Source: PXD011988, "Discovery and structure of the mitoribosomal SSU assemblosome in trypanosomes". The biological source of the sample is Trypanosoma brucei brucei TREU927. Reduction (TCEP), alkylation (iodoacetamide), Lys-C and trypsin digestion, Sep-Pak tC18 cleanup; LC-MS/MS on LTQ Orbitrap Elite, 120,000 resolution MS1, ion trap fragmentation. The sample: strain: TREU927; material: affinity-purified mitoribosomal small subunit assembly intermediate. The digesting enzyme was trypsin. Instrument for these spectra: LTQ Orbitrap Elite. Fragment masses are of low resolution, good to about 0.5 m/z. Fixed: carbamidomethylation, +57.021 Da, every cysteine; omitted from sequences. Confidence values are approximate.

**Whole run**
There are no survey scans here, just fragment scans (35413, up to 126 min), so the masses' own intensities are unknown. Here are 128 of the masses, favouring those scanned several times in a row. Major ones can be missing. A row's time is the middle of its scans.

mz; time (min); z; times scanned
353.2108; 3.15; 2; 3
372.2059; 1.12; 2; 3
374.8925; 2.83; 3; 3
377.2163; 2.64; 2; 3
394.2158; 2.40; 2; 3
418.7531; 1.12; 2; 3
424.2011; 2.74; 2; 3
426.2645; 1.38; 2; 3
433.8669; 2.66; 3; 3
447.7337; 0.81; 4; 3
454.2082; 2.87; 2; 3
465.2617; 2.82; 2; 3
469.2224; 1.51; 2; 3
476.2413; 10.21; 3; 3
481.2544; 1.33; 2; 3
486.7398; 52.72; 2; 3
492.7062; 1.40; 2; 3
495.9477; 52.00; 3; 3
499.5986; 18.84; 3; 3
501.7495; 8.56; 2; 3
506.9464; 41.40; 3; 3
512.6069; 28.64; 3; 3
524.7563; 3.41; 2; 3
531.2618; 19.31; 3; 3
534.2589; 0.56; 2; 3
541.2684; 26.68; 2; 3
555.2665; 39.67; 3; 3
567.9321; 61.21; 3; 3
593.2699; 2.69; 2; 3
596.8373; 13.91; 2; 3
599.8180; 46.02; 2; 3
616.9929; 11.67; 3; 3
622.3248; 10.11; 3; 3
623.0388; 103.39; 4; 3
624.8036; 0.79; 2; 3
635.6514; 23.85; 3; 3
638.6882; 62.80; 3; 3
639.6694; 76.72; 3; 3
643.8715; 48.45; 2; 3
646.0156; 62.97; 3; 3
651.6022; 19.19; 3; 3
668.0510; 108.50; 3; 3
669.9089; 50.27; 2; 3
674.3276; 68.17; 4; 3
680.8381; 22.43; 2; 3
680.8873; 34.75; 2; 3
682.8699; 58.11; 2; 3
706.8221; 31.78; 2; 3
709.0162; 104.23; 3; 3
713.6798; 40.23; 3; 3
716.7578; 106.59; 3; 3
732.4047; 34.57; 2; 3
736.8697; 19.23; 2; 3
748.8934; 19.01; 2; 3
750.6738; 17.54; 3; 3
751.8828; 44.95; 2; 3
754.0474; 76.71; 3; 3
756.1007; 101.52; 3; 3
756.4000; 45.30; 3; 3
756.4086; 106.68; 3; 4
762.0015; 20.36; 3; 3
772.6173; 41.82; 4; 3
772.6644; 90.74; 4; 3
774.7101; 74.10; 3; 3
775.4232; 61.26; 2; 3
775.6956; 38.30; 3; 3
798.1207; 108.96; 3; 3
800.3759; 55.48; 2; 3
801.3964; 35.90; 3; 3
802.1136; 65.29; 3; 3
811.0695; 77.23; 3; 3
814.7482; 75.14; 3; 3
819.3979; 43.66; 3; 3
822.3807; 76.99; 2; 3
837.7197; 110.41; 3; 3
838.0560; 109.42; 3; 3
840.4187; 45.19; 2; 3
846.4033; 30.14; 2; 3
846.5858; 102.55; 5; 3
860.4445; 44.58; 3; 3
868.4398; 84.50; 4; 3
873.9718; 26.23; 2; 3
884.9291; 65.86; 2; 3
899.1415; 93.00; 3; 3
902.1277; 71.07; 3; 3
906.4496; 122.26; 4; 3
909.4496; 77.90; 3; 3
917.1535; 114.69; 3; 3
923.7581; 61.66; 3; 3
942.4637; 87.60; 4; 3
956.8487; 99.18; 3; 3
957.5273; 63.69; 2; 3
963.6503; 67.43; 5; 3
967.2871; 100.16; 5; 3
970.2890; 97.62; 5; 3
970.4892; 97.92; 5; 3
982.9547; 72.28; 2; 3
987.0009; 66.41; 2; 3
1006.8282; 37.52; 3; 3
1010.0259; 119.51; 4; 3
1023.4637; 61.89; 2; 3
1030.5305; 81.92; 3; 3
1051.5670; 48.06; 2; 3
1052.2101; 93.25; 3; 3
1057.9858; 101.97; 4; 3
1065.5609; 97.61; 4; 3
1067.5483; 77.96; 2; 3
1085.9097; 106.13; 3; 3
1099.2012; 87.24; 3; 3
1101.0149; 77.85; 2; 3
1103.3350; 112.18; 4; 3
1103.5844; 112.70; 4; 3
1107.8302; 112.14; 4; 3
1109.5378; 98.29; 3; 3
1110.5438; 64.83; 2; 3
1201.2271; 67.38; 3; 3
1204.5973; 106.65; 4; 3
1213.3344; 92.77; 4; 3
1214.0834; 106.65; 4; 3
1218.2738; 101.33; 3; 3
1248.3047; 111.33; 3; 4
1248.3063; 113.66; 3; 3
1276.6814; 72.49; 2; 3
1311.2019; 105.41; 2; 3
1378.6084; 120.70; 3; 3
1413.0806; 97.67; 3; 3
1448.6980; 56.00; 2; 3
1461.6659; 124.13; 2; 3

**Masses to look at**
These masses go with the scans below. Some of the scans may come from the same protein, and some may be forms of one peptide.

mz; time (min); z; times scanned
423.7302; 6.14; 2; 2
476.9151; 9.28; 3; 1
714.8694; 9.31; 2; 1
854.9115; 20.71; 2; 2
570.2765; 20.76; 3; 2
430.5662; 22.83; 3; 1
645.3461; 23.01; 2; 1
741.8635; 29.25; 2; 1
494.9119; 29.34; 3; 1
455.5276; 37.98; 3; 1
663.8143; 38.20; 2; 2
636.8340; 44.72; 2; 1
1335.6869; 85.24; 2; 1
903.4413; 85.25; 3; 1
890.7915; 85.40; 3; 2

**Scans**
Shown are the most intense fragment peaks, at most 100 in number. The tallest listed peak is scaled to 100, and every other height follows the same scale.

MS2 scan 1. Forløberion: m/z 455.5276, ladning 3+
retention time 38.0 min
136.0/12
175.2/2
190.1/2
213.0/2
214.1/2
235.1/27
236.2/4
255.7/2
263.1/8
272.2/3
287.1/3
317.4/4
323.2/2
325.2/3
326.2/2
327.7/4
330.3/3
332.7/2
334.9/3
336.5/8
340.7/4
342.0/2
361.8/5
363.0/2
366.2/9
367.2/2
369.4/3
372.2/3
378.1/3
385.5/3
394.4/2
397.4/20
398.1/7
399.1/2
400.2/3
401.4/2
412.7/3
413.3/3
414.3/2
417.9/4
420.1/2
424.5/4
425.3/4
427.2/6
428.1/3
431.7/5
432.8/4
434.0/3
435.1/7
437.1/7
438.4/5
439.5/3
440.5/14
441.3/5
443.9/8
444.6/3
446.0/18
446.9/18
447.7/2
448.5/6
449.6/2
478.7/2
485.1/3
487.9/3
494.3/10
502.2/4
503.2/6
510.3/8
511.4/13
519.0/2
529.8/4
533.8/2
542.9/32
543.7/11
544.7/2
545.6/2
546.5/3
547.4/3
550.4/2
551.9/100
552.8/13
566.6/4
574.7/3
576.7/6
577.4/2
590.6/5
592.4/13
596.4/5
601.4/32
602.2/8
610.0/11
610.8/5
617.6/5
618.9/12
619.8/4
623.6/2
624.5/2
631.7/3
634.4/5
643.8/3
Fragment ions: 494.3 -> y8^2 | 551.9 -> y9^2 | 601.4 -> y10^2 | 263.1 -> b2 | 378.1 -> b3 | 610.0 -> b10^2 | 542.9 -> y9-H2O^2 | 592.4 -> y10-H2O^2 | 235.1 -> a2 | 136.0 -> immonium Y
Ranked matches:
1. YVDVTDPFNEK, carrying a calcium ion in place of two protons (+37.947 Da) at an undetermined site (probable)
Source protein: Uncharacterized protein (30M24.380, Q586P5)

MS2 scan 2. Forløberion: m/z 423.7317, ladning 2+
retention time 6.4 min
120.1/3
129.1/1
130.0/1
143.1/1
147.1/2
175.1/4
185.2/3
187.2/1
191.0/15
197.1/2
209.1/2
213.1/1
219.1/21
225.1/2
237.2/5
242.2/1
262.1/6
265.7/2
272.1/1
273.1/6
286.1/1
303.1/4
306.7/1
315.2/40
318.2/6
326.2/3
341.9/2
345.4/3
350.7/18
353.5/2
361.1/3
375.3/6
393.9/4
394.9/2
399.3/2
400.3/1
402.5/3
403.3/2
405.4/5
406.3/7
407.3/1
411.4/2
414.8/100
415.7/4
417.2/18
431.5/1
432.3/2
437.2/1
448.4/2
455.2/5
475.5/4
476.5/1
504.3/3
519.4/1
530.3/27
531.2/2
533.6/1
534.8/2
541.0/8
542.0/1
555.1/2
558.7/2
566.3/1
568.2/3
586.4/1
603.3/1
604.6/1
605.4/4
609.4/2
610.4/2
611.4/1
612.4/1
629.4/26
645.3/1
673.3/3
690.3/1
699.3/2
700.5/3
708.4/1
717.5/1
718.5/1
Fragment ions: 147.1 -> y1 | 262.1 -> y2 | 375.3 -> y3 | 504.3 -> y4 | 605.4 -> y5 | 350.7 -> y6-H2O^2 | 225.1 -> b2-NH3 | 326.2 -> b3-NH3 | 455.2 -> b4-NH3 | 315.2 -> a3 | 414.8 -> precursor-H2O^2
Ranked matches:
1. QITEIDK (probable)
Source protein: Uncharacterized protein (30M24.380, Q586P5)

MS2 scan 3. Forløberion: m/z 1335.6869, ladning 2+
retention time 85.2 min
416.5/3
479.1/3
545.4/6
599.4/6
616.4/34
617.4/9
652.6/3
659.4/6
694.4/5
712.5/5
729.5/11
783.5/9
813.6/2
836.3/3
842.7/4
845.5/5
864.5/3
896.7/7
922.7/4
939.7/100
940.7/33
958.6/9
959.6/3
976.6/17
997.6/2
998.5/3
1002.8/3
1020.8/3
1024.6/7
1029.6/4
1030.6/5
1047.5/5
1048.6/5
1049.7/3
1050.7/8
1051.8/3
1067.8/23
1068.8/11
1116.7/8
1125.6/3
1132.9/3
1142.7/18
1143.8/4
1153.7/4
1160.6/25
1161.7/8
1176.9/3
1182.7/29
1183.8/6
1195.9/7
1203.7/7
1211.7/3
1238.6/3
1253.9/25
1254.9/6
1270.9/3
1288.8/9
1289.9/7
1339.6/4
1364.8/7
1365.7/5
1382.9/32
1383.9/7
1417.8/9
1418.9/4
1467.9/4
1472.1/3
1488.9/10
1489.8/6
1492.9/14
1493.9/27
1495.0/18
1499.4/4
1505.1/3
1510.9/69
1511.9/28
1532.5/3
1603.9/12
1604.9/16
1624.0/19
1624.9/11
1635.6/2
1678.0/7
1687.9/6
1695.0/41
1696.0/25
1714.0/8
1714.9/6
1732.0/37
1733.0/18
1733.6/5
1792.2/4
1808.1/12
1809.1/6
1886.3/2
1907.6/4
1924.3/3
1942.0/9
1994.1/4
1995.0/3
Fragment ions: 416.5 -> y3 | 545.4 -> y4 | 616.4 -> y5 | 729.5 -> y6 | 842.7 -> y7 | 939.7 -> y8 | 1067.8 -> y9 | 1182.7 -> y10 | 1253.9 -> y11 | 1382.9 -> y12 | 1510.9 -> y13 | 1624.0 -> y14 | 1695.0 -> y15 | 1808.1 -> y16 | 1994.1 -> y17 | 997.6 -> y17^2 | 1203.7 -> y20^2 | 976.6 -> b7 | 1047.5 -> b8 | 1160.6 -> b9 | 1288.8 -> b10 | 1417.8 -> b11 | 1488.9 -> b12 | 1603.9 -> b13 | 1732.0 -> b14 | 1942.0 -> b16 | 599.4 -> y5-NH3 | 712.5 -> y6-NH3 | 922.7 -> y8-NH3 | 1050.7 -> y9-NH3 | 1364.8 -> y12-H2O | 1492.9 -> y13-H2O | 1493.9 -> y13-NH3 | 1678.0 -> y15-NH3 | 659.4 -> b5-H2O | 845.5 -> b6-H2O | 958.6 -> b7-H2O | 1029.6 -> b8-H2O | 1142.7 -> b9-H2O | 1714.0 -> b14-H2O | 617.4 -> y5 M+1 | 940.7 -> y8 M+1 | 1051.8 -> y9-NH3 M+1 | 1068.8 -> y9 M+1 | 1143.8 -> b9-H2O M+1 | 1161.7 -> b9 M+1 | 1183.8 -> y10 M+1 | 1254.9 -> y11 M+1 | 1289.9 -> b10 M+1 | 1365.7 -> y12-H2O M+1 | 1383.9 -> y12 M+1 | 1418.9 -> b11 M+1 | 1489.8 -> b12 M+1 | 1495.0 -> y13-NH3 M+1 | 1511.9 -> y13 M+1 | 1624.9 -> y14 M+1 | 1696.0 -> y15 M+1 | 1733.0 -> b14 M+1 | 1809.1 -> y16 M+1 | 1995.0 -> y17 M+1
Ranked matches:
1. YTPWEWIAIQEADQPLIAEQIR (confident)
Source protein: Uncharacterized protein (30M24.380, Q586P5)

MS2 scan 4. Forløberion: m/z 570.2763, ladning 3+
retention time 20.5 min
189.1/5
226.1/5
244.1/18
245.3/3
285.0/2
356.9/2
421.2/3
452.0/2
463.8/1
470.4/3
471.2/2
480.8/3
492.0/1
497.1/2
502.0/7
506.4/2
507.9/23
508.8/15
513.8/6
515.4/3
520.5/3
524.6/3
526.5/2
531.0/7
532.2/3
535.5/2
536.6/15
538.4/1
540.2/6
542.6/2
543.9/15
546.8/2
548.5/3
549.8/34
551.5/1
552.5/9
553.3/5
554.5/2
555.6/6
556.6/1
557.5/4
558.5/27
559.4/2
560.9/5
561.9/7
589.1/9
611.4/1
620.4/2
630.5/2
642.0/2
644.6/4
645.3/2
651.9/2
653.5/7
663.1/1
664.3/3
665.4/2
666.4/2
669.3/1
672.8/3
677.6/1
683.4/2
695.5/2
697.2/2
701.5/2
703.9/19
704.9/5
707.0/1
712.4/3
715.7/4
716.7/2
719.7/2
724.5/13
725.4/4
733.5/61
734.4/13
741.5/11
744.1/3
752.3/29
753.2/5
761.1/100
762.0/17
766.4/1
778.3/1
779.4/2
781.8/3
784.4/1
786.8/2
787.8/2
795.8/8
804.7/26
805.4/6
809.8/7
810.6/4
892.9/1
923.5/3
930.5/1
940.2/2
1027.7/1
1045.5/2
Fragment ions: 244.1 -> y2 | 664.3 -> y5 | 520.5 -> y8^2 | 589.1 -> y9^2 | 653.5 -> y10^2 | 703.9 -> y11^2 | 761.1 -> y12^2 | 507.9 -> y12^3 | 804.7 -> y13^2 | 189.1 -> b2 | 733.5 -> b12^2 | 226.1 -> y2-H2O | 724.5 -> b12-H2O^2 | 536.6 -> y13^3 or y4 | 752.3 -> y12-H2O^2 or y12-NH3^2
Ranked matches:
1. TSNTEHFLDKYEPK (confident)
Source protein: Uncharacterized protein (30M24.380, Q586P5)

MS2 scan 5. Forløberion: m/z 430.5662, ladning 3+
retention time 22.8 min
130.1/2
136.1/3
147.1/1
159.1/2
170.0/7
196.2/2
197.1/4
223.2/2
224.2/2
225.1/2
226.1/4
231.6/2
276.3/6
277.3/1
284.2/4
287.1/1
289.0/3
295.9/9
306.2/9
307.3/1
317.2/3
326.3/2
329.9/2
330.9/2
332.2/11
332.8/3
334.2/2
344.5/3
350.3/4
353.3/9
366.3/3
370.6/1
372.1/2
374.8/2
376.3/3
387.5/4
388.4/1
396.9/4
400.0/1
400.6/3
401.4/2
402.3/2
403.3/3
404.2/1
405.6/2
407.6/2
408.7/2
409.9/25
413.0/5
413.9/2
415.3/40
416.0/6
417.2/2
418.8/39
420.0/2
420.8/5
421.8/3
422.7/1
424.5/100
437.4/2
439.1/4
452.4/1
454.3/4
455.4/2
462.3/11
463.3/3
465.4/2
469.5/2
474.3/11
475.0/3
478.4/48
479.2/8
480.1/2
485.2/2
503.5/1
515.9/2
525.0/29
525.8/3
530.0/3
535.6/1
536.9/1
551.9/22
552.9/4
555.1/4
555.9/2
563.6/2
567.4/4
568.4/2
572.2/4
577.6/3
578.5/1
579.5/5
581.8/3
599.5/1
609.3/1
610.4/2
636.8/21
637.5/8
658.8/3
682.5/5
Fragment ions: 276.3 -> y2 | 462.3 -> y3 | 295.9 -> y4^2 | 353.3 -> y5^2 | 409.9 -> y6^2 | 474.3 -> y7^2 | 525.0 -> y8^2 | 424.5 -> precursor-H2O^3 | 463.3 -> y3 M+1
Ranked matches:
1. QITEIDKWTR (confident)
Source protein: Uncharacterized protein (30M24.380, Q586P5)

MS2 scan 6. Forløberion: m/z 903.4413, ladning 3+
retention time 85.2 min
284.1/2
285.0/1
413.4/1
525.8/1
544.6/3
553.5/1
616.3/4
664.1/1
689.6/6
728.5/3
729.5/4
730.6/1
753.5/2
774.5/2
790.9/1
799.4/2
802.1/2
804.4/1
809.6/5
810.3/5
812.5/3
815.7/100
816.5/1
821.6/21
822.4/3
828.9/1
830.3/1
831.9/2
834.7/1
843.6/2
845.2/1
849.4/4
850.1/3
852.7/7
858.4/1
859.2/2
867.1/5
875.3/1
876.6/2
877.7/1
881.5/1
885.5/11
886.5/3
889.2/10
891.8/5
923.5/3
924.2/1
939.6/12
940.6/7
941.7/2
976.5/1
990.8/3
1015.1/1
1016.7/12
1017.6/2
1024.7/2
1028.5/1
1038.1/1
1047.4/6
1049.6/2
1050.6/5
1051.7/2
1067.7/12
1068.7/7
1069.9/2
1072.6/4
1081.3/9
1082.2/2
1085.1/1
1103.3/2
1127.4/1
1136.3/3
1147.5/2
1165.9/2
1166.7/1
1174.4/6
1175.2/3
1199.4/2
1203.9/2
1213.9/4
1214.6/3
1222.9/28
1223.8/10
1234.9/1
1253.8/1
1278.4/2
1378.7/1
Relative to scan 3, this peptide measures about 37.94 Da heavier. Shared peaks include scan 3's b8, y5, y6, y8 and y9. Shifted by that mass, divided by the ion's charge: scan 3's y17^2 to 1016.7, y20^2 to 1222.9.
Fragment ions: 616.3 -> y5 | 729.5 -> y6 | 939.6 -> y8 | 1067.7 -> y9 | 867.1 -> y15^2 | 923.5 -> y16^2 | 1016.7 -> y17^2 | 1081.3 -> y18^2 | 1174.4 -> y19^2 | 1222.9 -> y20^2 | 1047.4 -> b8 | 728.5 -> b11^2 | 821.6 -> b13^2 | 885.5 -> b14^2 | 990.8 -> b16^2 | 1050.6 -> y9-NH3 | 812.5 -> b13-H2O^2 | 876.6 -> b14-H2O^2 | 730.6 -> y6 M+1 | 940.6 -> y8 M+1 | 1051.7 -> y9-NH3 M+1 | 1068.7 -> y9 M+1
Ranked matches:
1. YTPWEWIAIQEADQPLIAEQIR with a potassium ion in place of a proton (+37.956 Da); the site is not settled (probable)
Source protein: Uncharacterized protein (30M24.380, Q586P5)

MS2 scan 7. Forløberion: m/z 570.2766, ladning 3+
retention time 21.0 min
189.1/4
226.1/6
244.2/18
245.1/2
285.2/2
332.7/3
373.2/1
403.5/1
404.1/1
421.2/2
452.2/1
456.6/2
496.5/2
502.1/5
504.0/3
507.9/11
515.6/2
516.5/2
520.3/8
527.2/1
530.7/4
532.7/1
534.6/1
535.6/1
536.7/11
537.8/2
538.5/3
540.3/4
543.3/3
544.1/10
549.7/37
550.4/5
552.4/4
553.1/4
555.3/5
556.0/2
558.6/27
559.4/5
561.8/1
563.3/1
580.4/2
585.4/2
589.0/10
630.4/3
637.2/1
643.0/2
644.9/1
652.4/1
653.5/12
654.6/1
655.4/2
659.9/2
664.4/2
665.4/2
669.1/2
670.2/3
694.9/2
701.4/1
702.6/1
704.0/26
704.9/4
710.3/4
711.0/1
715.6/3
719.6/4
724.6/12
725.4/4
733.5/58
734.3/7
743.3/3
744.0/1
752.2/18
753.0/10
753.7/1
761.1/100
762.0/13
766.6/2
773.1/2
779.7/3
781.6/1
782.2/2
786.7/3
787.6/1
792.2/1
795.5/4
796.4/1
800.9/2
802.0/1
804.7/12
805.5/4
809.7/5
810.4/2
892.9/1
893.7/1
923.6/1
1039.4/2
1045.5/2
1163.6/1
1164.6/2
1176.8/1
The same precursor as scan 4. The peaks in common include scan 4's y2, y8^2, y9^2, y10^2, y11^2, y12^2, y12^3 and y13^2.
Fragment ions: 244.2 -> y2 | 332.7 -> y5^2 | 520.3 -> y8^2 | 589.0 -> y9^2 | 653.5 -> y10^2 | 704.0 -> y11^2 | 761.1 -> y12^2 | 507.9 -> y12^3 | 804.7 -> y13^2 | 536.7 -> y13^3 | 189.1 -> b2 | 670.2 -> b6 | 1045.5 -> b9 | 733.5 -> b12^2 | 226.1 -> y2-H2O | 724.6 -> b12-H2O^2 | 752.2 -> y12-H2O^2 or y12-NH3^2
Ranked matches:
1. TSNTEHFLDKYEPK (confident)
Source protein: Uncharacterized protein (30M24.380, Q586P5)

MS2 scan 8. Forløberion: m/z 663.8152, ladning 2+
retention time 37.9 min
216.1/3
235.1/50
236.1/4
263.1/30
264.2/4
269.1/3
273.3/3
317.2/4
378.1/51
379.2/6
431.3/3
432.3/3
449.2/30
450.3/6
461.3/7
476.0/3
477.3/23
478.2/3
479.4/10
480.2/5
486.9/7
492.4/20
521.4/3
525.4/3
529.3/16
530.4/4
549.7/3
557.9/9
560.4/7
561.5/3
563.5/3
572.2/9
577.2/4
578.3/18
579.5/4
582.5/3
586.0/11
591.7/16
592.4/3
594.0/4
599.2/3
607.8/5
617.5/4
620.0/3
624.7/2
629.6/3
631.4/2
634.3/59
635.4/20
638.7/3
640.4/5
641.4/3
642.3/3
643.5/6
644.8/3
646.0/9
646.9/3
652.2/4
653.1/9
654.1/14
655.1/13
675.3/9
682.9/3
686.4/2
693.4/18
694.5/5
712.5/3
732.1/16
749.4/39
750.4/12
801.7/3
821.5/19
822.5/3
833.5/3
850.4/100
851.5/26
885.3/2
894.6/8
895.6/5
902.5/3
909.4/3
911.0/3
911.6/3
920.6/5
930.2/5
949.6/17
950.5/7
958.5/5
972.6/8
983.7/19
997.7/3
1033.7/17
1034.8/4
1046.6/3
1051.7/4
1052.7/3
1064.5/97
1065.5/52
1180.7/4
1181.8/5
Fragment ions: 634.3 -> y5 | 749.4 -> y6 | 850.4 -> y7 | 949.6 -> y8 | 1064.5 -> y9 | 263.1 -> b2 | 378.1 -> b3 | 477.3 -> b4 | 578.3 -> b5 | 693.4 -> b6 | 1051.7 -> b9 | 560.4 -> b5-H2O | 675.3 -> b6-H2O | 235.1 -> a2 | 449.2 -> a4 | 379.2 -> b3 M+1 | 478.2 -> b4 M+1 | 561.5 -> b5-H2O M+1 | 579.5 -> b5 M+1 | 635.4 -> y5 M+1 | 694.5 -> b6 M+1 | 750.4 -> y6 M+1 | 851.5 -> y7 M+1 | 950.5 -> y8 M+1 | 1052.7 -> b9 M+1 | 1065.5 -> y9 M+1
Ranked matches:
1. YVDVTDPFNEK (confident)
Source protein: Uncharacterized protein (30M24.380, Q586P5)

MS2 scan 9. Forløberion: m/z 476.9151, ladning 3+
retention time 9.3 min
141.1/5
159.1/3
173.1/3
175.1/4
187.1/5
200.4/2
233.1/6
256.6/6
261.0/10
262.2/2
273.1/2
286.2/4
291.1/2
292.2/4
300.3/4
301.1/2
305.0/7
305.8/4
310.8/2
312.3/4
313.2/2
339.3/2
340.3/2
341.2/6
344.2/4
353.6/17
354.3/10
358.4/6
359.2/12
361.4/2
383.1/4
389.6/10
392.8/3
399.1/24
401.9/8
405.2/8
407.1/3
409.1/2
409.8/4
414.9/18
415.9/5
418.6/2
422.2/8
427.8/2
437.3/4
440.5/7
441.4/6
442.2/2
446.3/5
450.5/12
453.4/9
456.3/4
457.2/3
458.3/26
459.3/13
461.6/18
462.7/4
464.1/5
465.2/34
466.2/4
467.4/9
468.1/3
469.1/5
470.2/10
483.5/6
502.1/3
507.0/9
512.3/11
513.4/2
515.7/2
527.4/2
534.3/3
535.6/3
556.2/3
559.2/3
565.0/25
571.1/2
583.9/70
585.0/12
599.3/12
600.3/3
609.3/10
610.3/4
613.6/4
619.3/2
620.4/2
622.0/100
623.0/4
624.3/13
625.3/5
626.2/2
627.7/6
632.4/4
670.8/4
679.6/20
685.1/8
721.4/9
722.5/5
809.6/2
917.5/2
Fragment ions: 175.1 -> y1 | 399.1 -> y3 | 512.3 -> y4 | 599.3 -> y5 | 565.0 -> y9^2 | 622.0 -> y10^2 | 679.6 -> y11^2 | 453.4 -> y11^3 | 187.1 -> b2 | 464.1 -> b4 | 359.2 -> b6^2 | 917.5 -> b8 | 507.0 -> b9-H2O^2 | 273.1 -> a3 | 450.5 -> b8-H2O^2 or b8-NH3^2 | 513.4 -> y4 M+1 | 600.3 -> y5 M+1
Ranked matches:
1. ADNYRPLSISHR (confident)
Source protein: Uncharacterized protein (30M24.380, Q586P5)

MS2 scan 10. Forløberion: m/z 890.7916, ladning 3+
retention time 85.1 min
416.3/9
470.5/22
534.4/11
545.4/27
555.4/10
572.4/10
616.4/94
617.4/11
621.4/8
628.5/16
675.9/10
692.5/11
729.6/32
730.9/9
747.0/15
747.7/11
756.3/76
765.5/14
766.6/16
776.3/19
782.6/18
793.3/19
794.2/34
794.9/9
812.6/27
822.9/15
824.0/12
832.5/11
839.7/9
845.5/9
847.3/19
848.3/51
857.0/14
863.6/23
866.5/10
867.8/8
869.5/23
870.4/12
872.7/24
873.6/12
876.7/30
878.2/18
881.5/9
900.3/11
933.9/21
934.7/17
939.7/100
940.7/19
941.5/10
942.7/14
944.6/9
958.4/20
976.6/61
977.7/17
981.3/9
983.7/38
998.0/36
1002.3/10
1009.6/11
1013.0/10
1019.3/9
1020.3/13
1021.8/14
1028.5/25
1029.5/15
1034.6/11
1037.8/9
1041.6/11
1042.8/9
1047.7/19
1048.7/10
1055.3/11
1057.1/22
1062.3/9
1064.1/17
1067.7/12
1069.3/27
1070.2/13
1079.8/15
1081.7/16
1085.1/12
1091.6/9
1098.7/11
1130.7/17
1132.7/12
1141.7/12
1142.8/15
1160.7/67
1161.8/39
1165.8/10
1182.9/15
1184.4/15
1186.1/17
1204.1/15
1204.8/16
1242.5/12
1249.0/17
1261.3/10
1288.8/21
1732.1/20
Same neutral mass as scan 3, at another charge and at about the same time. Shared peaks include scan 3's y3, y4, y5, y6, y8, y9, y10 and y17^2.
Fragment ions: 416.3 -> y3 | 545.4 -> y4 | 616.4 -> y5 | 729.6 -> y6 | 939.7 -> y8 | 470.5 -> y8^2 | 1067.7 -> y9 | 534.4 -> y9^2 | 1182.9 -> y10 | 756.3 -> y13^2 | 812.6 -> y14^2 | 848.3 -> y15^2 | 998.0 -> y17^2 | 1062.3 -> y18^2 | 976.6 -> b7 | 1047.7 -> b8 | 1160.7 -> b9 | 1288.8 -> b10 | 866.5 -> b14^2 | 1249.0 -> b21^2 | 845.5 -> b6-H2O | 1019.3 -> b17-H2O^2 | 1132.7 -> a9 | 617.4 -> y5 M+1 | 940.7 -> y8 M+1 | 977.7 -> b7 M+1 | 1048.7 -> b8 M+1 | 1161.8 -> b9 M+1
Ranked matches:
1. YTPWEWIAIQEADQPLIAEQIR (confident)
Source protein: Uncharacterized protein (30M24.380, Q586P5)

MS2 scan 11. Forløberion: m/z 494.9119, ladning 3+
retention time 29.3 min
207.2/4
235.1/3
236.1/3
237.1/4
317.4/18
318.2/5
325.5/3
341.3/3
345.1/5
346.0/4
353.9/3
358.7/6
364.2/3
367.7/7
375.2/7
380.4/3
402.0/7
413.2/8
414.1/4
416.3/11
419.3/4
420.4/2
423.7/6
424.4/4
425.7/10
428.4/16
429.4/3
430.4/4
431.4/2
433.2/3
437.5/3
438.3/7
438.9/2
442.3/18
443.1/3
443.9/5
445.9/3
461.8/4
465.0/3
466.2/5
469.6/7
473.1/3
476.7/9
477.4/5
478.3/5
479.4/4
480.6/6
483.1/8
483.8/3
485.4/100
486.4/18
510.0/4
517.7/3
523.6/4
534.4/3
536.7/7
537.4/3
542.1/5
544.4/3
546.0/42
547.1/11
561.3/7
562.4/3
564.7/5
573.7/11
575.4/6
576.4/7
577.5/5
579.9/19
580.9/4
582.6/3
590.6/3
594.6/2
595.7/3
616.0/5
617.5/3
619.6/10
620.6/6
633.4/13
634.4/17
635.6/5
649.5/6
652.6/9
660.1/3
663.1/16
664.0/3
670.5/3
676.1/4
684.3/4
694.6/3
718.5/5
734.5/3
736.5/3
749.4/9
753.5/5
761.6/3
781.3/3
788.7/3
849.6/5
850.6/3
Against scan 8, the neutral mass is about 156.10 Da heavier. The peaks in common include that scan's y5 and y6. Shifted by that mass: scan 8's b2 to 419.3 (b3 here), b3 to 534.4 (b4 here), b4 to 633.4 (b5 here), b5 to 734.5 (b6 here).
Fragment ions: 537.4 -> y4 | 634.4 -> y5 | 749.4 -> y6 | 419.3 -> b3 | 534.4 -> b4 | 633.4 -> b5 | 317.4 -> b5^2 | 734.5 -> b6 | 416.3 -> b7-H2O^2 | 425.7 -> y7^2 or b7^2 | 635.6 -> y5 M+1
Ranked matches:
1. RYVDVTDPFNEK (confident)
Source protein: Uncharacterized protein (30M24.380, Q586P5)

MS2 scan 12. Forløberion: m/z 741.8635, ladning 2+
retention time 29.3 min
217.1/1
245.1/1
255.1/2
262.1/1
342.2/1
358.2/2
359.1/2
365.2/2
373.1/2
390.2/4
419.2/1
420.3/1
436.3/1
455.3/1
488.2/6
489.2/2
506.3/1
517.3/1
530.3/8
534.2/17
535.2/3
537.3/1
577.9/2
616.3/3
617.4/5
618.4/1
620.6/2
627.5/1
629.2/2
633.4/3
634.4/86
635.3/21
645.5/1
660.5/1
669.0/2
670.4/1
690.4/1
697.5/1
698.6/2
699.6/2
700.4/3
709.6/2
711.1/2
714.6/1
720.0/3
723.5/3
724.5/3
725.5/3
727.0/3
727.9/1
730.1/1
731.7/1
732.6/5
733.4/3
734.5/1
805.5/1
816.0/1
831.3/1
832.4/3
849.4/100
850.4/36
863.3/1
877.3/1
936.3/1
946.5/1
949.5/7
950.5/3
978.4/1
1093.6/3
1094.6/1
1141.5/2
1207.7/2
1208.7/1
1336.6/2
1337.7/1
Same neutral mass as scan 11, at another charge and at about the same time. Shared peaks include that scan's b4, b5 and y5.
Fragment ions: 390.2 -> y3 | 634.4 -> y5 | 850.4 -> y7 | 949.5 -> y8 | 534.2 -> b4 | 633.4 -> b5 | 849.4 -> b7 | 1093.6 -> b9 | 373.1 -> y3-NH3 | 617.4 -> y5-NH3 | 535.2 -> b4 M+1 | 618.4 -> y5-NH3 M+1 | 635.3 -> y5 M+1 | 950.5 -> y8 M+1 | 1094.6 -> b9 M+1
Ranked matches:
1. RYVDVTDPFNEK (confident)
Source protein: Uncharacterized protein (30M24.380, Q586P5)

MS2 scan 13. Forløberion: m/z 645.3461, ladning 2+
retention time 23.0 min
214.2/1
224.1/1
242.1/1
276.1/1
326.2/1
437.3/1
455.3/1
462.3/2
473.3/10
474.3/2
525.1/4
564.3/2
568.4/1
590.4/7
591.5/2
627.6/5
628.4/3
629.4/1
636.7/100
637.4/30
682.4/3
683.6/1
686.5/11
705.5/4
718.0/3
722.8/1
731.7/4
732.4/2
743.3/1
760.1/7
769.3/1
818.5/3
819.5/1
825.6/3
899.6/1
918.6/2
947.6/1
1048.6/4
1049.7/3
Against scan 2, this peptide measures about 443.23 Da heavier. Moved by the same mass: that scan's y1 to 590.4 (y4 here), y2 to 705.5 (y5 here), y3 to 818.5 (y6 here), y5 to 1048.6 (y8 here).
Fragment ions: 462.3 -> y3 | 590.4 -> y4 | 705.5 -> y5 | 818.5 -> y6 | 1048.6 -> y8 | 525.1 -> y8^2 | 326.2 -> b3-NH3 | 682.4 -> b6-H2O | 214.2 -> a2 | 636.7 -> precursor-H2O^2 | 591.5 -> y4 M+1 | 683.6 -> b6-H2O M+1 | 819.5 -> y6 M+1 | 1049.7 -> y8 M+1
Ranked matches:
1. QITEIDKWTR (confident)
Source protein: Uncharacterized protein (30M24.380, Q586P5)

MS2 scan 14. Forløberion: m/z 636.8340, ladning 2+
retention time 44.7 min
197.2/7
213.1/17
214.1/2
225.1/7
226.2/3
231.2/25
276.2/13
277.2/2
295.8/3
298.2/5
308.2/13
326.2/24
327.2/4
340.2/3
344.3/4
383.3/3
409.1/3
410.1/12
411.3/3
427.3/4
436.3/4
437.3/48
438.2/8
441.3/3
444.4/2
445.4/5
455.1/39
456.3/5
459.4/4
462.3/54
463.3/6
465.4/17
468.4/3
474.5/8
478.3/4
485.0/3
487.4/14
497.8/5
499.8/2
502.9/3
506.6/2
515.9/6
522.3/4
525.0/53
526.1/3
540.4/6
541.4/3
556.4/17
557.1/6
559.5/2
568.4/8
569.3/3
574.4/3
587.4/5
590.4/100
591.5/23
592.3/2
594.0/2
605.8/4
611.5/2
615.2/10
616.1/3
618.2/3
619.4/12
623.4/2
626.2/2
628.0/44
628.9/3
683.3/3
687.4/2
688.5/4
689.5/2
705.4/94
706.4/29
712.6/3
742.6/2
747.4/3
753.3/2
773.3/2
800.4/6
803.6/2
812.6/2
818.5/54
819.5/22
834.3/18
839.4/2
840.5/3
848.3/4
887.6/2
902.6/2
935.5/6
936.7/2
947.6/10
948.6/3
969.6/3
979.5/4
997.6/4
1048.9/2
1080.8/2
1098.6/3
Compared with scan 5, this peptide measures about 17.02 Da lighter. Shared peaks include scan 5's y2, y3, y6^2 and y8^2.
Fragment ions: 276.2 -> y2 | 462.3 -> y3 | 590.4 -> y4 | 705.4 -> y5 | 818.5 -> y6 | 410.1 -> y6^2 | 947.6 -> y7 | 525.0 -> y8^2 | 225.1 -> b2 | 326.2 -> b3 | 455.1 -> b4 | 568.4 -> b5 | 683.3 -> b6 | 1098.6 -> b9 | 687.4 -> y5-H2O | 800.4 -> y6-H2O | 465.4 -> y7-H2O^2 | 308.2 -> b3-H2O | 437.3 -> b4-H2O | 979.5 -> b8-H2O | 197.2 -> a2 | 298.2 -> a3 | 427.3 -> a4 | 628.0 -> precursor-H2O^2 | 456.3 -> b4 M+1 | 463.3 -> y3 M+1 | 569.3 -> b5 M+1 | 591.5 -> y4 M+1 | 706.4 -> y5 M+1 | 819.5 -> y6 M+1 | 948.6 -> y7 M+1
Ranked matches:
1. [Gln->pyro-Glu]-QITEIDKWTR (confident)
Source protein: Uncharacterized protein (30M24.380, Q586P5)

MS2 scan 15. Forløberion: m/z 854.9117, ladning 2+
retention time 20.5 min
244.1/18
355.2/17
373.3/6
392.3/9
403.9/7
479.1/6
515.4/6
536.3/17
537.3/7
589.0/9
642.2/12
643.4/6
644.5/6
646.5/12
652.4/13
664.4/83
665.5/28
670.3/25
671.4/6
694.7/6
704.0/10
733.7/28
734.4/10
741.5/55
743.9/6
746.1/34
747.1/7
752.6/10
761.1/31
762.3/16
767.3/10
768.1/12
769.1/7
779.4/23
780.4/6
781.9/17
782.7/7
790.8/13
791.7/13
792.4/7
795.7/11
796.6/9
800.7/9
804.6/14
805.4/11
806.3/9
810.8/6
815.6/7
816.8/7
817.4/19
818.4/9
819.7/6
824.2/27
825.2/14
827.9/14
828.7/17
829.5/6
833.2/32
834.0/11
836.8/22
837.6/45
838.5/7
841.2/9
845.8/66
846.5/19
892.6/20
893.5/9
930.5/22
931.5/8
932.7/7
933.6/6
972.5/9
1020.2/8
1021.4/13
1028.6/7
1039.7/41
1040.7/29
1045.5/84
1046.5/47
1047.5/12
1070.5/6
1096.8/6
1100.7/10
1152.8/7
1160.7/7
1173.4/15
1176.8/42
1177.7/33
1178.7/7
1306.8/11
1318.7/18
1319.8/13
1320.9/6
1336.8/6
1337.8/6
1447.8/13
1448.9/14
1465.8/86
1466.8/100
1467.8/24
The same neutral mass as scan 7, in a different charge state. Recurring here: scan 7's b6, b9, y2, y9^2, y11^2, y12^2 and y13^2.
Fragment ions: 244.1 -> y2 | 373.3 -> y3 | 536.3 -> y4 | 664.4 -> y5 | 779.4 -> y6 | 892.6 -> y7 | 1039.7 -> y8 | 1176.8 -> y9 | 589.0 -> y9^2 | 704.0 -> y11^2 | 761.1 -> y12^2 | 804.6 -> y13^2 | 670.3 -> b6 | 817.4 -> b7 | 930.5 -> b8 | 1045.5 -> b9 | 1336.8 -> b11 | 1465.8 -> b12 | 781.9 -> b13^2 | 646.5 -> y5-H2O | 515.4 -> b5-H2O | 652.4 -> b6-H2O | 1028.6 -> b9-NH3 | 1318.7 -> b11-H2O | 1447.8 -> b12-H2O | 845.8 -> precursor-H2O^2 | 537.3 -> y4 M+1 | 665.5 -> y5 M+1 | 671.4 -> b6 M+1 | 780.4 -> y6 M+1 | 818.4 -> b7 M+1 | 893.5 -> y7 M+1 | 931.5 -> b8 M+1 | 1040.7 -> y8 M+1 | 1046.5 -> b9 M+1 | 1177.7 -> y9 M+1 | 1319.8 -> b11-H2O M+1 | 1337.8 -> b11 M+1
Ranked matches:
1. TSNTEHFLDKYEPK (confident)
Source protein: Uncharacterized protein (30M24.380, Q586P5)

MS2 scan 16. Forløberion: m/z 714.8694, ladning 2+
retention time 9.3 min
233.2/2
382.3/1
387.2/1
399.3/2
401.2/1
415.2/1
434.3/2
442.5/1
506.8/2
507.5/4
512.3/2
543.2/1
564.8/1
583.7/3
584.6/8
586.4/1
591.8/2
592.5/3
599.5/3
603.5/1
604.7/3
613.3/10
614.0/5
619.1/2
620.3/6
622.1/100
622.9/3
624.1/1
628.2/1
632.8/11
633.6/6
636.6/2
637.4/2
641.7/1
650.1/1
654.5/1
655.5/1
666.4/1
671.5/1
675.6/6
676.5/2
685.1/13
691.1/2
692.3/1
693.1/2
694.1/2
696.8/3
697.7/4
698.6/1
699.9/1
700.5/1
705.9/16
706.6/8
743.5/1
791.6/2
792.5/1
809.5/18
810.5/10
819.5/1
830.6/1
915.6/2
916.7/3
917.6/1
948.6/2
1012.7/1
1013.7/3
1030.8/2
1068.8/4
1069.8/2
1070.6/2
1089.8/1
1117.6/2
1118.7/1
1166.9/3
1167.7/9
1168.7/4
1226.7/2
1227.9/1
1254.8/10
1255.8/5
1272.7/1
Same neutral mass as scan 9, in a different charge state and at about the same time. Recurring here: scan 9's y3, y5 and y10^2.
Fragment ions: 399.3 -> y3 | 599.5 -> y5 | 809.5 -> y7 | 622.1 -> y10^2 | 620.3 -> b5 | 1117.6 -> b10 | 1254.8 -> b11 | 948.6 -> y8-NH3 | 613.3 -> y10-H2O^2 | 1013.7 -> b9-NH3 | 592.5 -> a5 | 705.9 -> precursor-H2O^2 | 810.5 -> y7 M+1 | 1118.7 -> b10 M+1 | 1255.8 -> b11 M+1
Ranked matches:
1. ADNYRPLSISHR (confident)
Source protein: Uncharacterized protein (30M24.380, Q586P5)

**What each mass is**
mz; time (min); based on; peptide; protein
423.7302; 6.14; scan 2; QITEIDK; 30M24.380
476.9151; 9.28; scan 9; ADNYRPLSISHR; 30M24.380
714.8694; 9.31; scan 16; ADNYRPLSISHR; 30M24.380
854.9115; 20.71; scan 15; TSNTEHFLDKYEPK; 30M24.380
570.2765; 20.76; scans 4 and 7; TSNTEHFLDKYEPK; 30M24.380
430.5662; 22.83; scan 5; QITEIDKWTR; 30M24.380
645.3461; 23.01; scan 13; QITEIDKWTR; 30M24.380
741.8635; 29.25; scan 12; RYVDVTDPFNEK; 30M24.380
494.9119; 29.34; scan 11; RYVDVTDPFNEK; 30M24.380
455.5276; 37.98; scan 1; YVDVTDPFNEK plus a calcium ion in place of two protons (+37.947 Da), site not determined; 30M24.380
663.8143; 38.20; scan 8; YVDVTDPFNEK; 30M24.380
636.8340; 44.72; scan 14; [Gln->pyro-Glu]-QITEIDKWTR; 30M24.380
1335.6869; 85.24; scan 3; YTPWEWIAIQEADQPLIAEQIR; 30M24.380
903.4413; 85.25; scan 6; YTPWEWIAIQEADQPLIAEQIR with a potassium ion in place of a proton (+37.956 Da); the site is not settled; 30M24.380
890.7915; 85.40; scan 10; YTPWEWIAIQEADQPLIAEQIR; 30M24.380

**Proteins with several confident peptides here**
- Scans 1, 2, 3, 4, 5, 6, 7, 8, 9, 10, 11, 12, 13, 14, 15 and 16: 7 peptides of Uncharacterized protein (30M24.380, Q586P5). These scans cover residues 964-989, 1004-1013, 1019-1030 and 1042-1063 of its 1181 residues.